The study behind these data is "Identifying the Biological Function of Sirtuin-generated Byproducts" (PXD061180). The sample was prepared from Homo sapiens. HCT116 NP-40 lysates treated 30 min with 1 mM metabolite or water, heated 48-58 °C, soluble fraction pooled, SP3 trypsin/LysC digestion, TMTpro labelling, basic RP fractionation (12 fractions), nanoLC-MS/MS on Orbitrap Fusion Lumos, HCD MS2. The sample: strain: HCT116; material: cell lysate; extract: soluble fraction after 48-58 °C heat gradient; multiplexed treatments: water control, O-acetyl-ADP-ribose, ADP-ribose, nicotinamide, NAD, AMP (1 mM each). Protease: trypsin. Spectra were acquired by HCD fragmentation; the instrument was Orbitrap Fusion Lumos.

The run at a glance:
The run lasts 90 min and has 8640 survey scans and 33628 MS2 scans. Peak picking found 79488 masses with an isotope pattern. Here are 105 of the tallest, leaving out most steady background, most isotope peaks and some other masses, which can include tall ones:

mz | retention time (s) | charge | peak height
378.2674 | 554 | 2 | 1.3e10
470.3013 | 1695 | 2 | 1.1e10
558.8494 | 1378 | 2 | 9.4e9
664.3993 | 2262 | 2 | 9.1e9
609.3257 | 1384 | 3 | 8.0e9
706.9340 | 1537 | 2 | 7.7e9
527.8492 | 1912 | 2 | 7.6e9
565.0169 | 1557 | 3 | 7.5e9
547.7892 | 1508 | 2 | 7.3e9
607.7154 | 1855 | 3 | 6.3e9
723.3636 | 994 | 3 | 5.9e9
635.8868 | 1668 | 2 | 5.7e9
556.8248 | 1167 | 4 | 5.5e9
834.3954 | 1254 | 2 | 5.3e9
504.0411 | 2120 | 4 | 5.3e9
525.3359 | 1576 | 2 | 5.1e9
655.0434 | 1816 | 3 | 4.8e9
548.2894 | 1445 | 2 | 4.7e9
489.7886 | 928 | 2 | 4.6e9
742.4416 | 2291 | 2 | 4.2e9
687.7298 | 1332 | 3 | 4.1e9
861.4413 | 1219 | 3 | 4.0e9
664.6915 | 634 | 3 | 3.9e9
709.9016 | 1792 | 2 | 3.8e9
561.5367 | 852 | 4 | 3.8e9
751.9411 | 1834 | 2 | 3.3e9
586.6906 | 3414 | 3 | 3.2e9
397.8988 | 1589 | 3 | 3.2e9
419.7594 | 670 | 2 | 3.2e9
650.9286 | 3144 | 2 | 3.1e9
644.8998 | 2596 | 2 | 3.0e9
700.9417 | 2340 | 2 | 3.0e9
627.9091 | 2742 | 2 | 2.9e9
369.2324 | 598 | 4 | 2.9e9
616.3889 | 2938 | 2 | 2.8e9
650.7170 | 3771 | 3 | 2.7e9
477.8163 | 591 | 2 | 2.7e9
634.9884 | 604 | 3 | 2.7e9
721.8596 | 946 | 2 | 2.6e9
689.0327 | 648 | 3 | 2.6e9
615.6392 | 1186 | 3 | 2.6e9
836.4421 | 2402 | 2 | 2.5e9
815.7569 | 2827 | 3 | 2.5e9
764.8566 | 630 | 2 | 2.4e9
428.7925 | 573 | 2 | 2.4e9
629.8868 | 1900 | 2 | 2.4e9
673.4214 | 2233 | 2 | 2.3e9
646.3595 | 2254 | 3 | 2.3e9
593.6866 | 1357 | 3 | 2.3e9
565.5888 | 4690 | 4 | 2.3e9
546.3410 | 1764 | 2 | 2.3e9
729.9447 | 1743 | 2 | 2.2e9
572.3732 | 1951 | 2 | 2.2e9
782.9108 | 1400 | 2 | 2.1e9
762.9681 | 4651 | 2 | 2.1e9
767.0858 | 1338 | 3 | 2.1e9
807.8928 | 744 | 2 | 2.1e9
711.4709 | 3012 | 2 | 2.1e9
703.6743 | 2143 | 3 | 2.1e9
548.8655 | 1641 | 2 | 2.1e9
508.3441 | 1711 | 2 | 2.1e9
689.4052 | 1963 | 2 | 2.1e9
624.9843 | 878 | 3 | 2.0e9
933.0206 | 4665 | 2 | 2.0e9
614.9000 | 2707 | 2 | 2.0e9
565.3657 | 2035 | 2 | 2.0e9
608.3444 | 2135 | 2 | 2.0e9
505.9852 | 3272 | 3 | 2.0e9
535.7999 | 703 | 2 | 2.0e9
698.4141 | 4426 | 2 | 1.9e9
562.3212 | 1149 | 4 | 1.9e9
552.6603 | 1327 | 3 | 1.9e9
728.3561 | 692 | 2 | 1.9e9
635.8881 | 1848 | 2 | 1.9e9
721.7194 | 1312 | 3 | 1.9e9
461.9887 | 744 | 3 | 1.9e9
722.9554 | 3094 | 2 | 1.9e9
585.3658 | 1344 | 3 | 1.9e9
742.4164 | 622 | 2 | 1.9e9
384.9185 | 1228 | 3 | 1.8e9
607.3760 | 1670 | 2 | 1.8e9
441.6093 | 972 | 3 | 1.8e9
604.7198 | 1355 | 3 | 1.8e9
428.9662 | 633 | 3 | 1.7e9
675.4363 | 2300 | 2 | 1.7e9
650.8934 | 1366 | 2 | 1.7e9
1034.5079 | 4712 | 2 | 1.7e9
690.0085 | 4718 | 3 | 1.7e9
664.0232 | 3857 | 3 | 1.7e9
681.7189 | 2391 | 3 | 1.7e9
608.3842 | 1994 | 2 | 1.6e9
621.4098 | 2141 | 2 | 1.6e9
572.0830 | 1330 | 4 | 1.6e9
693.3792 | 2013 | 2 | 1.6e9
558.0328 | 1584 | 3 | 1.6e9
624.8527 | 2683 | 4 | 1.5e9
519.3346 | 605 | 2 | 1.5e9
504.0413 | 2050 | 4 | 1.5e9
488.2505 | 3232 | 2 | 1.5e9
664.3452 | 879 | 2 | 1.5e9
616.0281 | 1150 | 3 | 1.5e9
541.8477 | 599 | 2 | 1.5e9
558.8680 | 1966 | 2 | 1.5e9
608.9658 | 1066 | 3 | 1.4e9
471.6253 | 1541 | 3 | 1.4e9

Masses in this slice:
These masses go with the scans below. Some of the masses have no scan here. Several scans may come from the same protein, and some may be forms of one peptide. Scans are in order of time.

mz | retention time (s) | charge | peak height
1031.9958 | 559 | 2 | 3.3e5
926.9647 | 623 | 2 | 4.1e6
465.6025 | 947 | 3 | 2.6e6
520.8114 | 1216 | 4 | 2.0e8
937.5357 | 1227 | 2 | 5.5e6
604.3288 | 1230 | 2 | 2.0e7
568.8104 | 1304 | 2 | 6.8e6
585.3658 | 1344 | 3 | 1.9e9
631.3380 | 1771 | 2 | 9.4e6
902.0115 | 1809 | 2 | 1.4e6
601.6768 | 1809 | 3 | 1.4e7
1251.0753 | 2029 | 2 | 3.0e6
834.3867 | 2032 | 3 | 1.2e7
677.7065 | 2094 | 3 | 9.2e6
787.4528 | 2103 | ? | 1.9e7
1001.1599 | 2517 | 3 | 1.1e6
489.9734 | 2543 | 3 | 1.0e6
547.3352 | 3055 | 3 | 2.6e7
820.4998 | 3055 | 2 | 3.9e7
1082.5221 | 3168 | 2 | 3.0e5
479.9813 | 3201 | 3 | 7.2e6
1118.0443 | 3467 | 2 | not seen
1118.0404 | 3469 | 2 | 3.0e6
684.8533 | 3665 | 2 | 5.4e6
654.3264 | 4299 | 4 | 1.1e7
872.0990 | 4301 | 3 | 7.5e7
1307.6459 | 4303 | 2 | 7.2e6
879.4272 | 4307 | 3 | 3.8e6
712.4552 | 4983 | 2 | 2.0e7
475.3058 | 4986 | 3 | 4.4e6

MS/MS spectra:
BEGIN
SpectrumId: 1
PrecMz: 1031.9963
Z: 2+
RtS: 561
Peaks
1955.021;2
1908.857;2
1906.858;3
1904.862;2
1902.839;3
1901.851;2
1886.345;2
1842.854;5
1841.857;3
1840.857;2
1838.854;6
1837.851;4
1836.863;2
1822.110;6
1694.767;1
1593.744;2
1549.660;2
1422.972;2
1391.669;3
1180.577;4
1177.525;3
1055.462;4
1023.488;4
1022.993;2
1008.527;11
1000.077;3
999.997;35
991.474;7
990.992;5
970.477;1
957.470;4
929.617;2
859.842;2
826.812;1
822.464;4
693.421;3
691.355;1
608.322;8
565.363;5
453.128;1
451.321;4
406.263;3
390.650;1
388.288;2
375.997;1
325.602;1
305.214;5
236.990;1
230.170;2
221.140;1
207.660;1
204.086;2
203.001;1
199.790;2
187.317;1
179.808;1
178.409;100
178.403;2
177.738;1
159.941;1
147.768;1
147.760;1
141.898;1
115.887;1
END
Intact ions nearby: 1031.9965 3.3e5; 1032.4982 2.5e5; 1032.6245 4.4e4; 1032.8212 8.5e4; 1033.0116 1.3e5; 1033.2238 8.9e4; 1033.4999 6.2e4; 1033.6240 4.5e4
Assigned peaks: 305.21 is tag ion, 406.26 is b1, 451.32 is y1, 565.36 is y2, 608.32 is b3, 691.36 is b4-64, 693.42 is y3, 822.46 is y4, 1000.00 is parent-64(2+), 1008.53 is y6, 1022.99 is parent-18(2+), 1023.49 is parent-17(2+), 1055.46 is b7, 1177.53 is b9-64, 1180.58 is y8, 1391.67 is y10-64
Candidates, best first:
  (+304.21)-TSDM(+15.99)QGDGEEQNK(+304.21) (99%)
Protein: 14-3-3 protein epsilon (YWHAE, P62258)

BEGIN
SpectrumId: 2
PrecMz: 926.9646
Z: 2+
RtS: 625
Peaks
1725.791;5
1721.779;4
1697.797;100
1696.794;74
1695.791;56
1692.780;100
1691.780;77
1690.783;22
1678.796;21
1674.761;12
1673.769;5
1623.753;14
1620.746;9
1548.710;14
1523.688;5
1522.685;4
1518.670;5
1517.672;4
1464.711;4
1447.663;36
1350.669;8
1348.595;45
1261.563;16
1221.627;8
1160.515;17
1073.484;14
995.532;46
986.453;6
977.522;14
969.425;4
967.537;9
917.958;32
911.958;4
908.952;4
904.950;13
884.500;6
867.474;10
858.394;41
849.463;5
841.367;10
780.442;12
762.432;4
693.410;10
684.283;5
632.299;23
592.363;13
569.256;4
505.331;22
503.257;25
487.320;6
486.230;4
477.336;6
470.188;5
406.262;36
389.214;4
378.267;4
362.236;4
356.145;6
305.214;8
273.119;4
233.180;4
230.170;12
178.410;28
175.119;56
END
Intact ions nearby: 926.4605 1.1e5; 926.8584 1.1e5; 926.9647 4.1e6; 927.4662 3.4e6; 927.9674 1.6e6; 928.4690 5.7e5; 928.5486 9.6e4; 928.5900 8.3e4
Assigned peaks: 175.12 is y1, 273.12 is y2-17, 305.21 is tag ion, 356.15 is internal PEE, 378.27 is a1, 389.21 is y3, 406.26 is b1, 470.19 is internal PEEN, 477.34 is a2, 486.23 is y4-17, 487.32 is b2-18, 503.26 is y4, 505.33 is b2, 569.26 is internal PEENV, 592.36 is b3, 632.30 is y5, 684.28 is internal PEENVD, 693.41 is b4, 762.43 is b5-18, 780.44 is b5, 841.37 is y7-17, 849.46 is b6-18, 858.39 is y7, 867.47 is b6, 917.96 is parent-18(2+), 967.54 is a7, 969.43 is y8-17, 977.52 is b7-18, 986.45 is y8, 995.53 is b7, 1073.48 is y9, 1160.52 is y10, 1221.63 is b9, 1261.56 is y11, 1348.60 is y12, 1350.67 is b10, 1447.66 is y13, 1464.71 is b11, 1678.80 is b13
Candidates, best first:
  (+304.21)-TVSTSSQPEENVDR (99%)
Protein: Tyrosine-protein kinase ABL2 (ABL2, P42684)

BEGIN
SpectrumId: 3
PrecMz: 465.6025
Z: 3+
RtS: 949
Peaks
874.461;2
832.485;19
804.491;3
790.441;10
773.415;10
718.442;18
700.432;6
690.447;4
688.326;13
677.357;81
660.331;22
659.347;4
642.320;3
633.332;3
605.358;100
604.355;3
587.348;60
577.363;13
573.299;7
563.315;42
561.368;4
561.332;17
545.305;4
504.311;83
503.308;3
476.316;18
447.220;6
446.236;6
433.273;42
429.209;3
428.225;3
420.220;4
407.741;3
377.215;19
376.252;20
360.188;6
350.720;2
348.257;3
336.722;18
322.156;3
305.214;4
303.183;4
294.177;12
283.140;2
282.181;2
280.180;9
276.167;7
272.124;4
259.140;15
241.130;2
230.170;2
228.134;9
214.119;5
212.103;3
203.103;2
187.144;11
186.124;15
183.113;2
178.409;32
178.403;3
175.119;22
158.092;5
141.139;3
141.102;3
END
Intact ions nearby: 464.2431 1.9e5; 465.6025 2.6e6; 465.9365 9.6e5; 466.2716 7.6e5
Assigned peaks: 158.09 is y1-17, 175.12 is y1, 186.12 is internal NV-28, 203.10 is internal TT, 214.12 is internal NV, 228.13 is internal LN, 259.14 is y2-17, 276.17 is y2, 305.21 is tag ion, 348.26 is a1, 360.19 is y3-17, 376.25 is b1, 377.22 is y3, 433.27 is b2, 446.24 is y4-18, 447.22 is y4-17, 476.32 is a3, 504.31 is b3, 545.31 is y5-18, 563.32 is y5, 577.36 is a4, 587.35 is b4-18, 605.36 is b4, 659.35 is y6-18, 660.33 is y6-17, 677.36 is y6, 690.45 is a5, 700.43 is b5-18, 718.44 is b5, 773.42 is y7-17, 790.44 is y7, 804.49 is a6, 832.49 is b6, 874.46 is y8-17
Candidates, best first:
  (+304.21)-AGATLNVSTTR (99%)
Protein: Ankyrin repeat domain-containing protein 10 (ANKRD10, Q9NXR5)

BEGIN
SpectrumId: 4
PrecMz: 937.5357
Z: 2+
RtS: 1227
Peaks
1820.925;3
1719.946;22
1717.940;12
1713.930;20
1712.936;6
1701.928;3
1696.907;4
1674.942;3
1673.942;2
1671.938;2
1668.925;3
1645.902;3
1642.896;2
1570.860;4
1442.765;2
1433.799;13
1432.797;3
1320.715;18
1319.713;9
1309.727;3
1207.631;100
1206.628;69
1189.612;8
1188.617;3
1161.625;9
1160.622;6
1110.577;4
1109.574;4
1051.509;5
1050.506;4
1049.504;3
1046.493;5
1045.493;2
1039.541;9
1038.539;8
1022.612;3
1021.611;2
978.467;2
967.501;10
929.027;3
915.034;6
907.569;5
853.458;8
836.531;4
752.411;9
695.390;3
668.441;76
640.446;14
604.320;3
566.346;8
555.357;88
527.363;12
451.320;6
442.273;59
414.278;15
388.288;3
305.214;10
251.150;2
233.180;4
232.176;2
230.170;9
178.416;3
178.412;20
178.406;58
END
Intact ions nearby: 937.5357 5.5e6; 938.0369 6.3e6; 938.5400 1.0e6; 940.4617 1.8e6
Assigned peaks: 305.21 is tag ion, 414.28 is a1, 442.27 is b1, 451.32 is y1, 527.36 is a2, 555.36 is b2, 566.35 is y2, 640.45 is a3, 668.44 is b3, 695.39 is y3, 752.41 is y4, 836.53 is b5, 853.46 is y5, 907.57 is b6, 929.03 is parent-17(2+), 967.50 is y6, 1021.61 is b7, 1022.61 is b7 iso1, 1038.54 is y7, 1039.54 is y7 iso1, 1109.57 is y8, 1110.58 is y8 iso1, 1188.62 is y9-18, 1189.61 is y9-17, 1206.63 is y9, 1207.63 is y9 iso1, 1319.71 is y10, 1432.80 is y11
Candidates, best first:
  (+304.21)-HLIPAANTGES(+27.99)K(+304.21) (90%)
Protein: 14-3-3 protein epsilon (YWHAE, P62258)

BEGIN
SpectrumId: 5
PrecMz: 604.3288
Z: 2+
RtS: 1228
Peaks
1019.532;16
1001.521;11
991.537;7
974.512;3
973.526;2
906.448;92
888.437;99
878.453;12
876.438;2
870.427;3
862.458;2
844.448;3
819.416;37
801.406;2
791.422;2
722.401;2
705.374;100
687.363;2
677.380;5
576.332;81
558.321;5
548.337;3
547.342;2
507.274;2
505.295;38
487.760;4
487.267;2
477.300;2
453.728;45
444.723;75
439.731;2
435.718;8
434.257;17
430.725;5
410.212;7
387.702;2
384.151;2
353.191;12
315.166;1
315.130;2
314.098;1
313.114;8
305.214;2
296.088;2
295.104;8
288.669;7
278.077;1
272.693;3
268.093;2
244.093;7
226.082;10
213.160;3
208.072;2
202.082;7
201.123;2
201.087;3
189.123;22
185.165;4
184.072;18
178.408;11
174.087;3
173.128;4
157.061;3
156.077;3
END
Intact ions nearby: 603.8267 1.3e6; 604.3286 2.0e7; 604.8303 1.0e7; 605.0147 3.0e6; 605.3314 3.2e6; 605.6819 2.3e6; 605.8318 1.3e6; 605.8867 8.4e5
Assigned peaks: 173.13 is internal SL-28, 174.09 is internal NS-28, 184.07 is internal NS-18, 185.17 is internal LV-28, 189.12 is y2, 201.09 is internal AE, 201.12 is internal SL, 202.08 is internal NS, 213.16 is internal LV, 226.08 is internal EN-18, 244.09 is internal EN, 305.21 is tag ion, 315.13 is internal AEN, 315.17 is internal NSL, 434.26 is b1, 477.30 is a2, 505.30 is b2, 548.34 is a3, 558.32 is b3-18, 576.33 is b3, 677.38 is a4, 687.36 is b4-18, 705.37 is b4, 791.42 is a5, 801.41 is b5-18, 819.42 is b5, 878.45 is a6, 888.44 is b6-18, 906.45 is b6, 991.54 is a7, 1001.52 is b7-18, 1019.53 is b7
Candidates, best first:
  (+304.21)-EAAENSLVA (99%)
Protein: 14-3-3 protein epsilon (YWHAE, P62258)

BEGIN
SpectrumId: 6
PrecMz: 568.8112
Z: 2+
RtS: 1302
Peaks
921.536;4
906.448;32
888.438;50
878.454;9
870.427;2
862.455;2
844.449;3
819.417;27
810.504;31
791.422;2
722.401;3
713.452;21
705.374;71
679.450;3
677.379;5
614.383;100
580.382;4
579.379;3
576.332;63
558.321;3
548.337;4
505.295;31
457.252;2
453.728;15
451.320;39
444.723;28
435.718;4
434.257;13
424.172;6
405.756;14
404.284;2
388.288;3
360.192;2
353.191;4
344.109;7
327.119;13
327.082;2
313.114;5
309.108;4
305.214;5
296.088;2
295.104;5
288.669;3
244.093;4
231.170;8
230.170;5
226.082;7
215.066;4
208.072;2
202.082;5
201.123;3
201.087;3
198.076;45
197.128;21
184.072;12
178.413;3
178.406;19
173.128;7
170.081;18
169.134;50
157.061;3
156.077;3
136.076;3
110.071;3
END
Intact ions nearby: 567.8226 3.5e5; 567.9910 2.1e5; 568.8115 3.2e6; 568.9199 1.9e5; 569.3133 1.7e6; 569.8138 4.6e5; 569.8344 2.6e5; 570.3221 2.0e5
Compared with scan 5, the neutral mass is about 71.04 Da lighter. Shared peaks include scan 5's b1, b2, b3, b4, b5 and b6.
Assigned peaks: 231.17 is y2, 305.21 is tag ion, 434.26 is b1, 505.30 is b2, 548.34 is a3, 558.32 is b3-18, 576.33 is b3, 677.38 is a4, 705.37 is b4, 791.42 is a5, 819.42 is b5, 878.45 is a6, 888.44 is b6-18, 906.45 is b6
Candidates, best first:
  (+304.21)-EAAENSLV (99%)
Protein: 14-3-3 protein epsilon (YWHAE, P62258)

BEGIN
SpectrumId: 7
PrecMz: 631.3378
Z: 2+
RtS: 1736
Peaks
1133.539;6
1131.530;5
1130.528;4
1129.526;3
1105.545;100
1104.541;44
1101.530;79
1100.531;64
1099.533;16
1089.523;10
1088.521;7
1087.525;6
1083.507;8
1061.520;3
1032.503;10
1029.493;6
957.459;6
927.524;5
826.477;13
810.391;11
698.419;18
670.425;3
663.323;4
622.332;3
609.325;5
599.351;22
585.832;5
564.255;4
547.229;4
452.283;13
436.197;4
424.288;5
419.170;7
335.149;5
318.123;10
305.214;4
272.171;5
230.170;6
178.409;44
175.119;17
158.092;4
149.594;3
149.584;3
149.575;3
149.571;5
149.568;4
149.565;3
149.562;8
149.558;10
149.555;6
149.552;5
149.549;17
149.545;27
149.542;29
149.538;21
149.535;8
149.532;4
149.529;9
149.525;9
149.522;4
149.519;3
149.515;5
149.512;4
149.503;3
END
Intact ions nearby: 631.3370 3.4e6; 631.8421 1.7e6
Assigned peaks: 158.09 is y1-17, 175.12 is y1, 305.21 is tag ion, 318.12 is y2-17, 335.15 is y2, 419.17 is y3-17, 424.29 is a1, 436.20 is y3, 452.28 is b1, 547.23 is y4-17, 564.26 is y4, 599.35 is b2, 622.33 is parent-18(2+), 663.32 is y5, 670.43 is a3, 698.42 is b3, 810.39 is y6, 826.48 is b4, 927.52 is b5
Candidates, best first:
  (+304.21)-FFVQTC(+57.02)R (99%)
Protein: High mobility group protein B1 (HMGB1, P09429) (or a close relative)

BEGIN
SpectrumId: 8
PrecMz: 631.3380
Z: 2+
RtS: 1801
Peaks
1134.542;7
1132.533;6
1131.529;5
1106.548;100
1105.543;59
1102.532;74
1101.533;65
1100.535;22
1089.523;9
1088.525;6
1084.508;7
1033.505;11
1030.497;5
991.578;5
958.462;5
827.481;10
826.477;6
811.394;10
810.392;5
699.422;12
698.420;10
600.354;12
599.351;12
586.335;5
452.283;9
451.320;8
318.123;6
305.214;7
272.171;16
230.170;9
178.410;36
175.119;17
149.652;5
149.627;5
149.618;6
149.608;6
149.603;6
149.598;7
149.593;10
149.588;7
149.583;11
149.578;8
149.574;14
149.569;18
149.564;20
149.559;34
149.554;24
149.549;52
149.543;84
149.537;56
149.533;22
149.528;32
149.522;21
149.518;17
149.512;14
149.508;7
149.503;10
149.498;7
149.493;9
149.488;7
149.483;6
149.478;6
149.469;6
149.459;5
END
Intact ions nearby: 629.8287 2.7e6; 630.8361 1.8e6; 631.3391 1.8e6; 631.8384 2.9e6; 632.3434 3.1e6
Assigned peaks: 175.12 is y1, 305.21 is tag ion, 318.12 is y2-17, 452.28 is b1, 599.35 is b2, 698.42 is b3, 810.39 is y6, 826.48 is b4
Candidates, best first:
  (+304.21)-FFVQTC(+57.02)R (40%)
  anything else (60%)
Protein: High mobility group protein B1 (HMGB1, P09429) (or a close relative), if the peptide is right

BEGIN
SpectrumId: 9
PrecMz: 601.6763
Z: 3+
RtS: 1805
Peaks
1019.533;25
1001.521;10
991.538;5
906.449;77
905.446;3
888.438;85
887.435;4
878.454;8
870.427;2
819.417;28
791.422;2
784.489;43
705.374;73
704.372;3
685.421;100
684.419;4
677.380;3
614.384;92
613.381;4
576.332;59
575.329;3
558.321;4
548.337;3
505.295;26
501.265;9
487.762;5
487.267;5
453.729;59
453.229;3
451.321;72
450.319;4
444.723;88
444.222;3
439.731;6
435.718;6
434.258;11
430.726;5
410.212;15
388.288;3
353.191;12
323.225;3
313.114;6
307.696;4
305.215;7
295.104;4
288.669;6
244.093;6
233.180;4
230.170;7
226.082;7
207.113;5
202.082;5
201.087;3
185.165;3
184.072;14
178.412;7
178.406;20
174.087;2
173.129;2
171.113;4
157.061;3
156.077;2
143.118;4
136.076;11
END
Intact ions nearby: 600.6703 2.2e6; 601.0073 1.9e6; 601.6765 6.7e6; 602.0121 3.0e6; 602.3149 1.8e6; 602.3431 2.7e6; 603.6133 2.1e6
Compared with scan 5, the neutral mass is about 595.36 Da heavier. The peaks in common include that scan's b1, b2, b3, b4, b5, b6 and b7. Shifted by that mass: that scan's y2 to 784.49 (y4 here).
Assigned peaks: 136.08 is imm. Y, 143.12 is internal VA-28, 171.11 is internal VA, 174.09 is internal NS-28, 184.07 is internal NS-18, 201.09 is internal AE, 202.08 is internal NS, 226.08 is internal EN-18, 244.09 is internal EN, 305.22 is tag ion, 307.70 is y2(2+), 434.26 is b1, 451.32 is y1, 505.30 is b2, 548.34 is a3, 558.32 is b3-18, 576.33 is b3, 614.38 is y2, 677.38 is a4, 685.42 is y3, 705.37 is b4, 784.49 is y4, 791.42 is a5, 819.42 is b5, 878.45 is a6, 888.44 is b6-18, 906.45 is b6, 991.54 is a7, 1001.52 is b7-18, 1019.53 is b7
Candidates, best first:
  (+304.21)-EAAENSLVAYK(+304.21) (99%)
Protein: 14-3-3 protein epsilon (YWHAE, P62258)

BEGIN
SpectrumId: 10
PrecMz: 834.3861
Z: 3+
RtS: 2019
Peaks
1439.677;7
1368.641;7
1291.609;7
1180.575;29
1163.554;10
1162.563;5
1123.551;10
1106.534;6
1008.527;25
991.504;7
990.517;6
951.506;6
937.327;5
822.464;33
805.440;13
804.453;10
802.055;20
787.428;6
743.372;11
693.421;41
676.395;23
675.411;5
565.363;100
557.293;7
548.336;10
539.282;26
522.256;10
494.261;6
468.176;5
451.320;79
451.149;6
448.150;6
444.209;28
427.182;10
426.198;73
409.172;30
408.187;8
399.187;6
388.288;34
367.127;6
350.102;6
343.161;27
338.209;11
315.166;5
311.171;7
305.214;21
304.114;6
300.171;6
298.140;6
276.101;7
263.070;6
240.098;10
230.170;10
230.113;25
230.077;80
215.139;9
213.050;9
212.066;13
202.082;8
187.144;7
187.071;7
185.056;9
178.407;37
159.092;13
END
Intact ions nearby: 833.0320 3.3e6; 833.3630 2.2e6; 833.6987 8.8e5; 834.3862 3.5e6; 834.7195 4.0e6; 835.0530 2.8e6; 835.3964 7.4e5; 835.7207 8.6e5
Against scan 1, the neutral mass is about 438.16 Da heavier. Recurring here: scan 1's y1, y2, y3, y4, y6 and y8.
Assigned peaks: 159.09 is imm. W, 187.07 is internal GE, 187.14 is internal LT-28, 202.08 is a2, 212.07 is b2-18, 213.05 is b2-17, 215.14 is internal LT, 230.08 is b2, 263.07 is internal DM(+15.99), 276.10 is internal M(+15.99)Q, 300.17 is internal LW, 304.11 is internal TSD, 305.21 is tag ion, 315.17 is a3, 343.16 is b3, 350.10 is internal SDM(+15.99), 426.20 is b4-18, 427.18 is b4-17, 444.21 is b4, 448.15 is internal DM(+15.99)QG, 451.15 is internal TSDM(+15.99), 451.32 is y1, 539.28 is b5-18, 548.34 is y2-17, 557.29 is b5, 565.36 is y2, 675.41 is y3-18, 676.40 is y3-17, 693.42 is y3, 743.37 is b6, 804.45 is y4-18, 805.44 is y4-17, 822.46 is y4, 951.51 is y5, 990.52 is y6-18, 991.50 is y6-17, 1008.53 is y6, 1106.53 is y7-17, 1123.55 is y7, 1162.56 is y8-18, 1163.55 is y8-17, 1180.58 is y8, 1291.61 is y9-17
Candidates, best first:
  DNLTLWTSDM(+15.99)QGDGEEQNK(+304.21) (95%)
Protein: 14-3-3 protein epsilon (YWHAE, P62258)

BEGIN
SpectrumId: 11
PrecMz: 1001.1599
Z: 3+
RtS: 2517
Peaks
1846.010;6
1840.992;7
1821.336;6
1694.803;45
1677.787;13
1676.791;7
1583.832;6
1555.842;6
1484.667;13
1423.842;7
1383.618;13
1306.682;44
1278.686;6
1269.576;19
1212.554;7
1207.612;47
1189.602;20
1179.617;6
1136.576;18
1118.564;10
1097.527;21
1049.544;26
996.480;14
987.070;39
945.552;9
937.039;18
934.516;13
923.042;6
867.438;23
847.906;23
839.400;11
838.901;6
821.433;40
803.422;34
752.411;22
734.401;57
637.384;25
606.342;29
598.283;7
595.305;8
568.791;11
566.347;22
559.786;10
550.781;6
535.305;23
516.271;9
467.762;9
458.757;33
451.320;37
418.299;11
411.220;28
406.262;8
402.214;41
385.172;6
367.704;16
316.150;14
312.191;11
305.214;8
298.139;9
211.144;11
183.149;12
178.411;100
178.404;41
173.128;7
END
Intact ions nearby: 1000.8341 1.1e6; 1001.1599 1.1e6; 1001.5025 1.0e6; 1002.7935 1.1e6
Assigned peaks: 183.15 is internal PL-28, 211.14 is internal PL, 298.14 is internal SLD-18, 305.21 is tag ion, 312.19 is internal PLT, 316.15 is internal SLD, 367.70 is y4-18(2+), 406.26 is b1, 451.32 is y1, 535.31 is b2, 566.35 is y2, 598.28 is internal PLTNGD, 606.34 is b3, 637.38 is y3, 734.40 is b4, 752.41 is y4, 803.42 is b5-18, 821.43 is b5, 838.90 is y13-18(2+), 839.40 is y13-17(2+), 847.91 is y13(2+), 867.44 is y5, 934.52 is b6, 996.48 is y6, 1049.54 is b7, 1097.53 is y7, 1118.56 is b8-18, 1136.58 is b8, 1179.62 is a9, 1189.60 is b9-18, 1207.61 is b9, 1212.55 is y8, 1269.58 is y9, 1278.69 is a10, 1306.68 is b10, 1383.62 is y10, 1484.67 is y11, 1676.79 is y13-18, 1677.79 is y13-17, 1694.80 is y13
Candidates, best first:
  (+304.21)-TEAQSLDSAVPLTNGDTEDDADK(+304.21) isolated at M+1 (90%)
Protein: Ankyrin repeat domain-containing protein 10 (ANKRD10, Q9NXR5)

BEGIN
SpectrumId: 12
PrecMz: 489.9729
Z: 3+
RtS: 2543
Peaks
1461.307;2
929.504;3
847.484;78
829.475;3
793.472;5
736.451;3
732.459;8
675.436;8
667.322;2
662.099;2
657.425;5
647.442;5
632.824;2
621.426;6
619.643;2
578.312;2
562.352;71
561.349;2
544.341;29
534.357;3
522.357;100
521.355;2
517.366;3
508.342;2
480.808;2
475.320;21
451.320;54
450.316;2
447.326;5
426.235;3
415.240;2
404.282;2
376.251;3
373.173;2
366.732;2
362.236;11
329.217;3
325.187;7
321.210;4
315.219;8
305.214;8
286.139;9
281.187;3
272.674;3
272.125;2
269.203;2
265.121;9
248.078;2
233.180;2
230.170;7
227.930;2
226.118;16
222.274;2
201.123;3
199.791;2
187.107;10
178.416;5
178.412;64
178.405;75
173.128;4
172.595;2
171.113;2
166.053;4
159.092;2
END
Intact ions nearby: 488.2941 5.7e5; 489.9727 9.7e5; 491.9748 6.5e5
Assigned peaks: 171.11 is internal IG, 173.13 is internal LS-28, 201.12 is internal LS, 272.13 is internal GDV, 286.14 is internal IGD, 305.21 is tag ion, 362.24 is b1, 373.17 is internal SIGD, 447.33 is a2, 451.32 is y1, 475.32 is b2, 522.36 is y2, 534.36 is a3, 544.34 is b3-18, 562.35 is b3, 621.43 is y3, 647.44 is a4, 657.43 is b4-18, 675.44 is b4, 732.46 is b5, 736.45 is y4, 793.47 is y5, 829.48 is b6-18, 847.48 is b6
Candidates, best first:
  (+304.21)-GLSIGDVAK(+304.21) (85%)
  (+304.21)-GISIGDVAK(+304.21) (10%)
The sequence fits with Ile and with Leu.
Protein: High mobility group protein B1 (HMGB1, P09429) (or a close relative)

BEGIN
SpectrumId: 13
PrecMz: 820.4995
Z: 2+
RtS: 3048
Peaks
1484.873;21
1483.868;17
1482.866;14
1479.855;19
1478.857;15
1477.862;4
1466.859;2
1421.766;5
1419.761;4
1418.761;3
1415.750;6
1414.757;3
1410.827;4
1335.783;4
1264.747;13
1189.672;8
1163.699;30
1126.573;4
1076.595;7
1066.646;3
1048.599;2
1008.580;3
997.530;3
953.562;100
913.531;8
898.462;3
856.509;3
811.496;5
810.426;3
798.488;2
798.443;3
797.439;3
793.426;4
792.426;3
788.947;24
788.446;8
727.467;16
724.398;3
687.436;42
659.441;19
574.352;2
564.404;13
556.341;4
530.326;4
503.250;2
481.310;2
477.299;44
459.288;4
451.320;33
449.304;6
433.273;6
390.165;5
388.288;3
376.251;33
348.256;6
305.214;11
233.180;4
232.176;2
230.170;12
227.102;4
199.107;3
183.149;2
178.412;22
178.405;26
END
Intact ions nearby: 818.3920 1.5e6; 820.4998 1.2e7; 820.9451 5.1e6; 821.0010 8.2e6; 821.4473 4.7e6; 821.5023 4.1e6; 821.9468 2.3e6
Assigned peaks: 199.11 is internal TP, 227.10 is internal PE, 305.21 is tag ion, 348.26 is a1, 376.25 is b1, 390.17 is internal PEY, 449.30 is a2, 451.32 is y1, 459.29 is b2-18, 477.30 is b2, 503.25 is internal IPEY, 556.34 is b3-18, 564.40 is y2, 574.35 is b3, 659.44 is a4, 687.44 is b4, 727.47 is y3, 811.50 is parent-18(2+), 856.51 is y4, 913.53 is b6, 953.56 is y5, 1048.60 is a7, 1066.65 is y6, 1076.60 is b7, 1163.70 is y7, 1189.67 is b8, 1264.75 is y8
Candidates, best first:
  (+304.21)-ATPIPEYLK(+304.21) (99%)
Protein: DDB1- and CUL4-associated factor 16 (DCAF16, Q9NXF7)

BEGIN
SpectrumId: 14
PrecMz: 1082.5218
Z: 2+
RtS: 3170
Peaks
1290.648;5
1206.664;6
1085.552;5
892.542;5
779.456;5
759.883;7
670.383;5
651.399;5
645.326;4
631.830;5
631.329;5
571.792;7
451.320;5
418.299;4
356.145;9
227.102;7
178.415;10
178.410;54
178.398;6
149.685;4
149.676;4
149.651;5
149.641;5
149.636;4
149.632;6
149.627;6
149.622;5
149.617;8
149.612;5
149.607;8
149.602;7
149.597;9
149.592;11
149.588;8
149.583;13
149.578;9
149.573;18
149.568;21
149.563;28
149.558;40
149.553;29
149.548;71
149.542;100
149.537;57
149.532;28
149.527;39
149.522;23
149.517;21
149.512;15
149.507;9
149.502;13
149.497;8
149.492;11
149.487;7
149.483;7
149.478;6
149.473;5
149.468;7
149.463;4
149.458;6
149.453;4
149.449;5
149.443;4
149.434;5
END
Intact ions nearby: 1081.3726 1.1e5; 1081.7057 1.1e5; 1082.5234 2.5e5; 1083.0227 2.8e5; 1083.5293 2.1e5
Assigned peaks: 418.30 is b1, 571.79 is b8(2+), 645.33 is b9(2+), 670.38 is b3, 1085.55 is b7
Candidates, best first:
  (+304.21)-LHDVNSDGFLDEQELE (40%)
  anything else (60%)
Protein: Nucleobindin-2 (NUCB2, P80303), if the peptide is right

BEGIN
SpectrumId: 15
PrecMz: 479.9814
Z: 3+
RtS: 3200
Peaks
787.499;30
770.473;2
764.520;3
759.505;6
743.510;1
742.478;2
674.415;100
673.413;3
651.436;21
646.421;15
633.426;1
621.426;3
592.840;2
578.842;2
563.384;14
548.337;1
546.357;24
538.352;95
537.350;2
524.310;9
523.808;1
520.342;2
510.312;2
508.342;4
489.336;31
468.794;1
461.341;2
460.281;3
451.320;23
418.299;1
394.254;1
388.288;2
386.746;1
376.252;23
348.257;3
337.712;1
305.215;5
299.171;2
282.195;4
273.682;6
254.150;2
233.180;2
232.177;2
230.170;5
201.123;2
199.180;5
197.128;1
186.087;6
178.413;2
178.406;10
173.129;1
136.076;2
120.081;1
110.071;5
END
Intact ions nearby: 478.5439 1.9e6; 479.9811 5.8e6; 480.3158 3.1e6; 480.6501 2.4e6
Assigned peaks: 173.13 is internal IS-28, 186.09 is internal GQ, 201.12 is internal IS, 299.17 is internal LGQ, 305.22 is tag ion, 348.26 is a1, 376.25 is b1, 451.32 is y1, 461.34 is a2, 489.34 is b2, 520.34 is y2-18, 538.35 is y2, 546.36 is b3, 633.43 is y3-18, 646.42 is a4, 651.44 is y3, 674.42 is b4, 759.51 is a5, 764.52 is y4, 770.47 is b5-17, 787.50 is b5
Candidates, best first:
  (+304.21)-ALGQLISK(+304.21) (99%)
Protein: GPI-anchor transamidase component PIGT (PIGT, Q969N2)

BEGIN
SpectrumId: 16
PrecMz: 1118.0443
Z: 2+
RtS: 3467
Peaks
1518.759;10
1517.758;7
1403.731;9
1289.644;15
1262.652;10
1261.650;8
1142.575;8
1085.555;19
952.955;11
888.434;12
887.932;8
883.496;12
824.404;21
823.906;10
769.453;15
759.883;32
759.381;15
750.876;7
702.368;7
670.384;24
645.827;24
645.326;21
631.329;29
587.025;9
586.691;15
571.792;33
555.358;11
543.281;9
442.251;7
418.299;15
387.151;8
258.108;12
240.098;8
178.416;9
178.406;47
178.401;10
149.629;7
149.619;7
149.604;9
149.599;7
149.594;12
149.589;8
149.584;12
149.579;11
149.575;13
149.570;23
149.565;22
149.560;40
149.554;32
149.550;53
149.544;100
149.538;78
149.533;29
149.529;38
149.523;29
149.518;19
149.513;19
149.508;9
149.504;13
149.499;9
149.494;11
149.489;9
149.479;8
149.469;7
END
Assigned peaks: 418.30 is b1, 555.36 is b2, 571.79 is b8(2+), 645.33 is b9(2+), 645.83 is b9(2+) iso1, 670.38 is b3, 759.38 is b11(2+), 769.45 is b4, 823.91 is b12(2+), 883.50 is b5, 887.93 is b13(2+), 888.43 is b13(2+) iso1, 1085.56 is b7, 1142.58 is b8, 1261.65 is a9, 1262.65 is a9 iso1, 1289.64 is b9, 1517.76 is b11, 1518.76 is b11 iso1
Candidates, best first:
  (+304.21)-LHDVNSDGFLDEQELEA (99%)
Protein: Nucleobindin-2 (NUCB2, P80303)

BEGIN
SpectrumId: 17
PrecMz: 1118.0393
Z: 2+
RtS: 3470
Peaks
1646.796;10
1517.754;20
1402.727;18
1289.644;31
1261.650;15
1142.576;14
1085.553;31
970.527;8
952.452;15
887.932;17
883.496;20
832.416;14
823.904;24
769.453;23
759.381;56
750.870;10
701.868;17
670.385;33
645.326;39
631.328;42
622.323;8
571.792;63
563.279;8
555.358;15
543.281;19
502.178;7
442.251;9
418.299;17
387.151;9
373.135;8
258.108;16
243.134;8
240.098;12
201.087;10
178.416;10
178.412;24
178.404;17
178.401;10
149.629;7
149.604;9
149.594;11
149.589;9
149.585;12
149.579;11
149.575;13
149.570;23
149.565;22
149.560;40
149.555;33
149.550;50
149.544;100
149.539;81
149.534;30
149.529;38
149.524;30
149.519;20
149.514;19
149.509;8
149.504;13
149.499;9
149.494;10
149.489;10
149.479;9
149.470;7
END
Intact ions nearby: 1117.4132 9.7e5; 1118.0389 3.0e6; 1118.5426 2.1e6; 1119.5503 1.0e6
Same precursor as scan 16 and at about the same time. Shared peaks include that scan's b8, b8(2+), b9, b9(2+), b11, b11(2+), b12(2+) and b13(2+).
Assigned peaks: 201.09 is y2-18, 373.14 is internal DEQ, 387.15 is internal EQE, 418.30 is b1, 502.18 is internal DEQE, 555.36 is b2, 563.28 is b8-17(2+), 571.79 is b8(2+), 645.33 is b9(2+), 670.39 is b3, 701.87 is b10(2+), 750.87 is b11-17(2+), 759.38 is b11(2+), 769.45 is b4, 823.90 is b12(2+), 883.50 is b5, 887.93 is b13(2+), 952.45 is b14(2+), 970.53 is b6, 1085.55 is b7, 1142.58 is b8, 1261.65 is a9, 1289.64 is b9, 1402.73 is b10, 1517.75 is b11, 1646.80 is b12
Candidates, best first:
  (+304.21)-LHDVNSDGFLDEQELEA (99%)
Protein: Nucleobindin-2 (NUCB2, P80303)

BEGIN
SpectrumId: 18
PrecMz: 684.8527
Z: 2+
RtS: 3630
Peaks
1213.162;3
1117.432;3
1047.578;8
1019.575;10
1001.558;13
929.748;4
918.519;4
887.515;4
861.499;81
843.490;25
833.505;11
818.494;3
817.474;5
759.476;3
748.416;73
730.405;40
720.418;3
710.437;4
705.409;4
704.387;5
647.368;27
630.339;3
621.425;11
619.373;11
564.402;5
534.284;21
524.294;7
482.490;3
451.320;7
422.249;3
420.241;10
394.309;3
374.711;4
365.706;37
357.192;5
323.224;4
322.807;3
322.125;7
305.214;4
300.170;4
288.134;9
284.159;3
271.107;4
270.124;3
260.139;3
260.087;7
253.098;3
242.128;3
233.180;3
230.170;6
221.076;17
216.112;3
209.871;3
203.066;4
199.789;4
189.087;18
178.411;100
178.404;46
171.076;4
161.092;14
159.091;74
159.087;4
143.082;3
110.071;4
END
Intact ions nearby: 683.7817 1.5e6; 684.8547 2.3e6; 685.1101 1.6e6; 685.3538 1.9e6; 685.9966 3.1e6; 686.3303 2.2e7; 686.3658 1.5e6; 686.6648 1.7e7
Assigned peaks: 159.09 is imm. W, 161.09 is internal TS-28, 171.08 is internal TS-18, 189.09 is internal TS, 203.07 is y2-18, 221.08 is y2, 260.14 is internal WT-28, 270.12 is internal WT-18, 288.13 is internal WT, 300.17 is internal LW, 305.21 is tag ion, 322.13 is y3, 420.24 is b1, 534.28 is b2, 619.37 is a3, 630.34 is b3-17, 647.37 is b3, 720.42 is a4, 730.41 is b4-18, 748.42 is b4, 833.51 is a5, 843.49 is b5-18, 861.50 is b5, 1047.58 is b6
Candidates, best first:
  (+304.21)-DNLTLWTSD (99%)
Protein: 14-3-3 protein epsilon (YWHAE, P62258) (or a close relative)

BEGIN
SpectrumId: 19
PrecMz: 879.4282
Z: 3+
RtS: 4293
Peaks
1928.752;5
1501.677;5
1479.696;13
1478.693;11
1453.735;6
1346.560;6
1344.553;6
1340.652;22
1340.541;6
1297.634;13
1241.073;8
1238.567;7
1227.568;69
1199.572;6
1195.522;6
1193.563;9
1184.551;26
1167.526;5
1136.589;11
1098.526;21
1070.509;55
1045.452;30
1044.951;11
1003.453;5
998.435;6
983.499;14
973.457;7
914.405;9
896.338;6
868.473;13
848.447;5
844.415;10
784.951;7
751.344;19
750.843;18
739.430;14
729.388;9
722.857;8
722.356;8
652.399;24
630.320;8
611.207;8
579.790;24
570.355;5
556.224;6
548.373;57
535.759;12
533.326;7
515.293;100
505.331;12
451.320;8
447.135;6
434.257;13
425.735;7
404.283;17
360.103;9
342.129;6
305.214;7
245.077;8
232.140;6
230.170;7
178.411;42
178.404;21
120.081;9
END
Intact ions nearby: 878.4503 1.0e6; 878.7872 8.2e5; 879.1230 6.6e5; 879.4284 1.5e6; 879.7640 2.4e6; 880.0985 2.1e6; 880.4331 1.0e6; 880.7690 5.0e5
Assigned peaks: 120.08 is imm. F, 305.21 is tag ion, 434.26 is b1, 451.32 is y1, 505.33 is a2, 533.33 is b2, 548.37 is y2, 722.36 is y10(2+), 722.86 is y10(2+) iso1, 848.45 is b4, 1136.59 is y7, 1193.56 is b7
Candidates, best first:
  (+304.21)-EVWEETDGLDPNDFDPK(+304.21) with a sodium ion in place of a proton (+21.982 Da); the site is not settled (40%)
  anything else (60%)
Protein: Nucleobindin-2 (NUCB2, P80303), if the peptide is right

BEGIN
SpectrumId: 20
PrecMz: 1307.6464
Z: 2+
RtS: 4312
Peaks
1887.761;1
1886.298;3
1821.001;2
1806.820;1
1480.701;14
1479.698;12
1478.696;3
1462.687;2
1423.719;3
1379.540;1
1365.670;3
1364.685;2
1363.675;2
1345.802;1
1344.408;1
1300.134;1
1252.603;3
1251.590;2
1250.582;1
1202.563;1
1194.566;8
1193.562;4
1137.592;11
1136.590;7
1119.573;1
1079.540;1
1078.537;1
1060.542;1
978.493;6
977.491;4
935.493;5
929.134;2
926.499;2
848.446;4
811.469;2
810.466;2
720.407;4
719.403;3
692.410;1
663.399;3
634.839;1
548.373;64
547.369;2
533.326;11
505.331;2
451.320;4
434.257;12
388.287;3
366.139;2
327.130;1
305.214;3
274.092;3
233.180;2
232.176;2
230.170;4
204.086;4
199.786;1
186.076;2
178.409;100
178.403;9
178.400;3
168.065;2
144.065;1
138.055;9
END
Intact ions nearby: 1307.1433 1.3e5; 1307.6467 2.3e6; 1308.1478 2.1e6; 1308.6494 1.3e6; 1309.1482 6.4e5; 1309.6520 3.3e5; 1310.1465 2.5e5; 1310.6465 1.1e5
Assigned peaks: 305.21 is tag ion, 327.13 is internal DPN, 434.26 is b1, 451.32 is y1, 505.33 is a2, 533.33 is b2, 548.37 is y2, 663.40 is y3, 719.40 is b3, 810.47 is y4, 848.45 is b4, 977.49 is b5, 1078.54 is b6, 1079.54 is b6 iso1, 1119.57 is y7-17, 1136.59 is y7, 1193.56 is b7, 1250.58 is b8, 1251.59 is b8 iso1, 1252.60 is b8 iso2, 1363.68 is b9, 1364.69 is b9 iso1, 1478.70 is b10
Candidates, best first:
  (+304.21)-EVWEETDGLDPNDFDPK(+304.21) (99%)
Protein: Nucleobindin-2 (NUCB2, P80303)

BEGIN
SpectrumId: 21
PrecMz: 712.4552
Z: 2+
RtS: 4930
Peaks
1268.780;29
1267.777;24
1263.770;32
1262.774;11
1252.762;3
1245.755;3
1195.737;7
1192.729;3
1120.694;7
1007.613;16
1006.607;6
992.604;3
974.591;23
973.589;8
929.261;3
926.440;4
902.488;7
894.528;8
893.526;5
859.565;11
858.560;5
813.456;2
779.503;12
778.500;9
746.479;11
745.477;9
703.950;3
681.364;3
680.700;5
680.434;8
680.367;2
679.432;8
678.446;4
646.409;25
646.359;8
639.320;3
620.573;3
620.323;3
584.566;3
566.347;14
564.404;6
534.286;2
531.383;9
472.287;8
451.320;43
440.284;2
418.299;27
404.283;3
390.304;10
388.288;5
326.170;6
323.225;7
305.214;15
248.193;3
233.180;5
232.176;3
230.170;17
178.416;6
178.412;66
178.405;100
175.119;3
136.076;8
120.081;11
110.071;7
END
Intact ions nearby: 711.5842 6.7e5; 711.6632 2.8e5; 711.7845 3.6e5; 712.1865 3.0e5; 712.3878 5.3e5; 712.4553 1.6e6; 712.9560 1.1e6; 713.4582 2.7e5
Assigned peaks: 305.21 is tag ion, 390.30 is a1, 418.30 is b1, 451.32 is y1, 531.38 is b2, 566.35 is y2, 646.41 is b3, 679.43 is y3, 745.48 is b4, 778.50 is y4, 858.56 is b5, 893.53 is y5, 973.59 is b6, 1006.61 is y6
Candidates, best first:
  (+304.21)-ILDVLDK(+304.21) (95%)
Protein: 14-3-3 protein epsilon (YWHAE, P62258) (or a close relative)

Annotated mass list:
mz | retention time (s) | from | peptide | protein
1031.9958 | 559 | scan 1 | (+304.21)-TSDM(+15.99)QGDGEEQNK(+304.21) | YWHAE
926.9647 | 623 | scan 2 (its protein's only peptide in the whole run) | (+304.21)-TVSTSSQPEENVDR | ABL2 (rests on one peptide)
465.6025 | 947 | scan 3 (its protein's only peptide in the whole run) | (+304.21)-AGATLNVSTTR | ANKRD10 (rests on one peptide)
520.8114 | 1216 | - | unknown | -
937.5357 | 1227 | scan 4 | (+304.21)-HLIPAANTGES(+27.99)K(+304.21) | YWHAE
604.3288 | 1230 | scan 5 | (+304.21)-EAAENSLVA | YWHAE
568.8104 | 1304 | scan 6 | (+304.21)-EAAENSLV | YWHAE
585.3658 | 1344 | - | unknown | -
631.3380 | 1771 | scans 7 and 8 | (+304.21)-FFVQTC(+57.02)R | HMGB1 (or a close relative)
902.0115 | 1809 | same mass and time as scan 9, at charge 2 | (+304.21)-EAAENSLVAYK(+304.21) | YWHAE
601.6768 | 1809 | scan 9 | (+304.21)-EAAENSLVAYK(+304.21) | YWHAE
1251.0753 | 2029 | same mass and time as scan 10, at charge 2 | DNLTLWTSDM(+15.99)QGDGEEQNK(+304.21) | YWHAE
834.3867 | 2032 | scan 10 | DNLTLWTSDM(+15.99)QGDGEEQNK(+304.21) | YWHAE
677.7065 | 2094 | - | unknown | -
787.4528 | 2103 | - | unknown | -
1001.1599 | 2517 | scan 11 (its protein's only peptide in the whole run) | (+304.21)-TEAQSLDSAVPLTNGDTEDDADK(+304.21) isolated at M+1 | ANKRD10 (rests on one peptide)
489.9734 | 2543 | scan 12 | (+304.21)-GLSIGDVAK(+304.21) | HMGB1 (or a close relative)
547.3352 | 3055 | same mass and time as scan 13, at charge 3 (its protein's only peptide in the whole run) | (+304.21)-ATPIPEYLK(+304.21) | DCAF16 (rests on one peptide)
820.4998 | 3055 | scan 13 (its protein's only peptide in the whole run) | (+304.21)-ATPIPEYLK(+304.21) | DCAF16 (rests on one peptide)
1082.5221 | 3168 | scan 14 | (+304.21)-LHDVNSDGFLDEQELE (only a guess) | NUCB2, if the peptide is right
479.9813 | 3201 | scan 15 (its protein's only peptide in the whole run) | (+304.21)-ALGQLISK(+304.21) | PIGT (rests on one peptide)
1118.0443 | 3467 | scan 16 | (+304.21)-LHDVNSDGFLDEQELEA | NUCB2
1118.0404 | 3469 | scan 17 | (+304.21)-LHDVNSDGFLDEQELEA | NUCB2
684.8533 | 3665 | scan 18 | (+304.21)-DNLTLWTSD | YWHAE (or a close relative)
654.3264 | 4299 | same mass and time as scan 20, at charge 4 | (+304.21)-EVWEETDGLDPNDFDPK(+304.21) | NUCB2
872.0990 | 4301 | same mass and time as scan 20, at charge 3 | (+304.21)-EVWEETDGLDPNDFDPK(+304.21) | NUCB2
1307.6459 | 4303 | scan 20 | (+304.21)-EVWEETDGLDPNDFDPK(+304.21) | NUCB2
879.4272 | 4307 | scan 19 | (+304.21)-EVWEETDGLDPNDFDPK(+304.21), carrying a sodium ion in place of a proton (+21.982 Da) at an undetermined site (only a guess) | NUCB2, if the peptide is right
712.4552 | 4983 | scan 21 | (+304.21)-ILDVLDK(+304.21) | YWHAE (or a close relative)
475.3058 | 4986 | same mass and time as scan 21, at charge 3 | (+304.21)-ILDVLDK(+304.21) | YWHAE (or a close relative)

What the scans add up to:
- Scans 1, 4, 5, 6, 9, 10, 18 and 21: 8 peptides of 14-3-3 protein epsilon (YWHAE, P62258). These scans cover residues 100-118, 143-153 and 226-244 of its 255 residues. 2 of the peptides could also come from a close relative.
- Scans 3 and 11: 2 peptides of Ankyrin repeat domain-containing protein 10 (ANKRD10, Q9NXR5). These scans cover residues 80-90 and 229-251 of its 420 residues.
- Scans 7 and 12: 2 peptides of High mobility group protein B1 (HMGB1, P09429). These scans cover residues 18-24 and 119-127 of its 215 residues. Each could also come from a close relative. Scan 8 may belong here too.
- Scans 16, 17 and 20: 2 peptides of Nucleobindin-2 (NUCB2, P80303). These scans cover residues 231-247 and 252-268 of its 420 residues. Scans 14 and 19 may belong here too.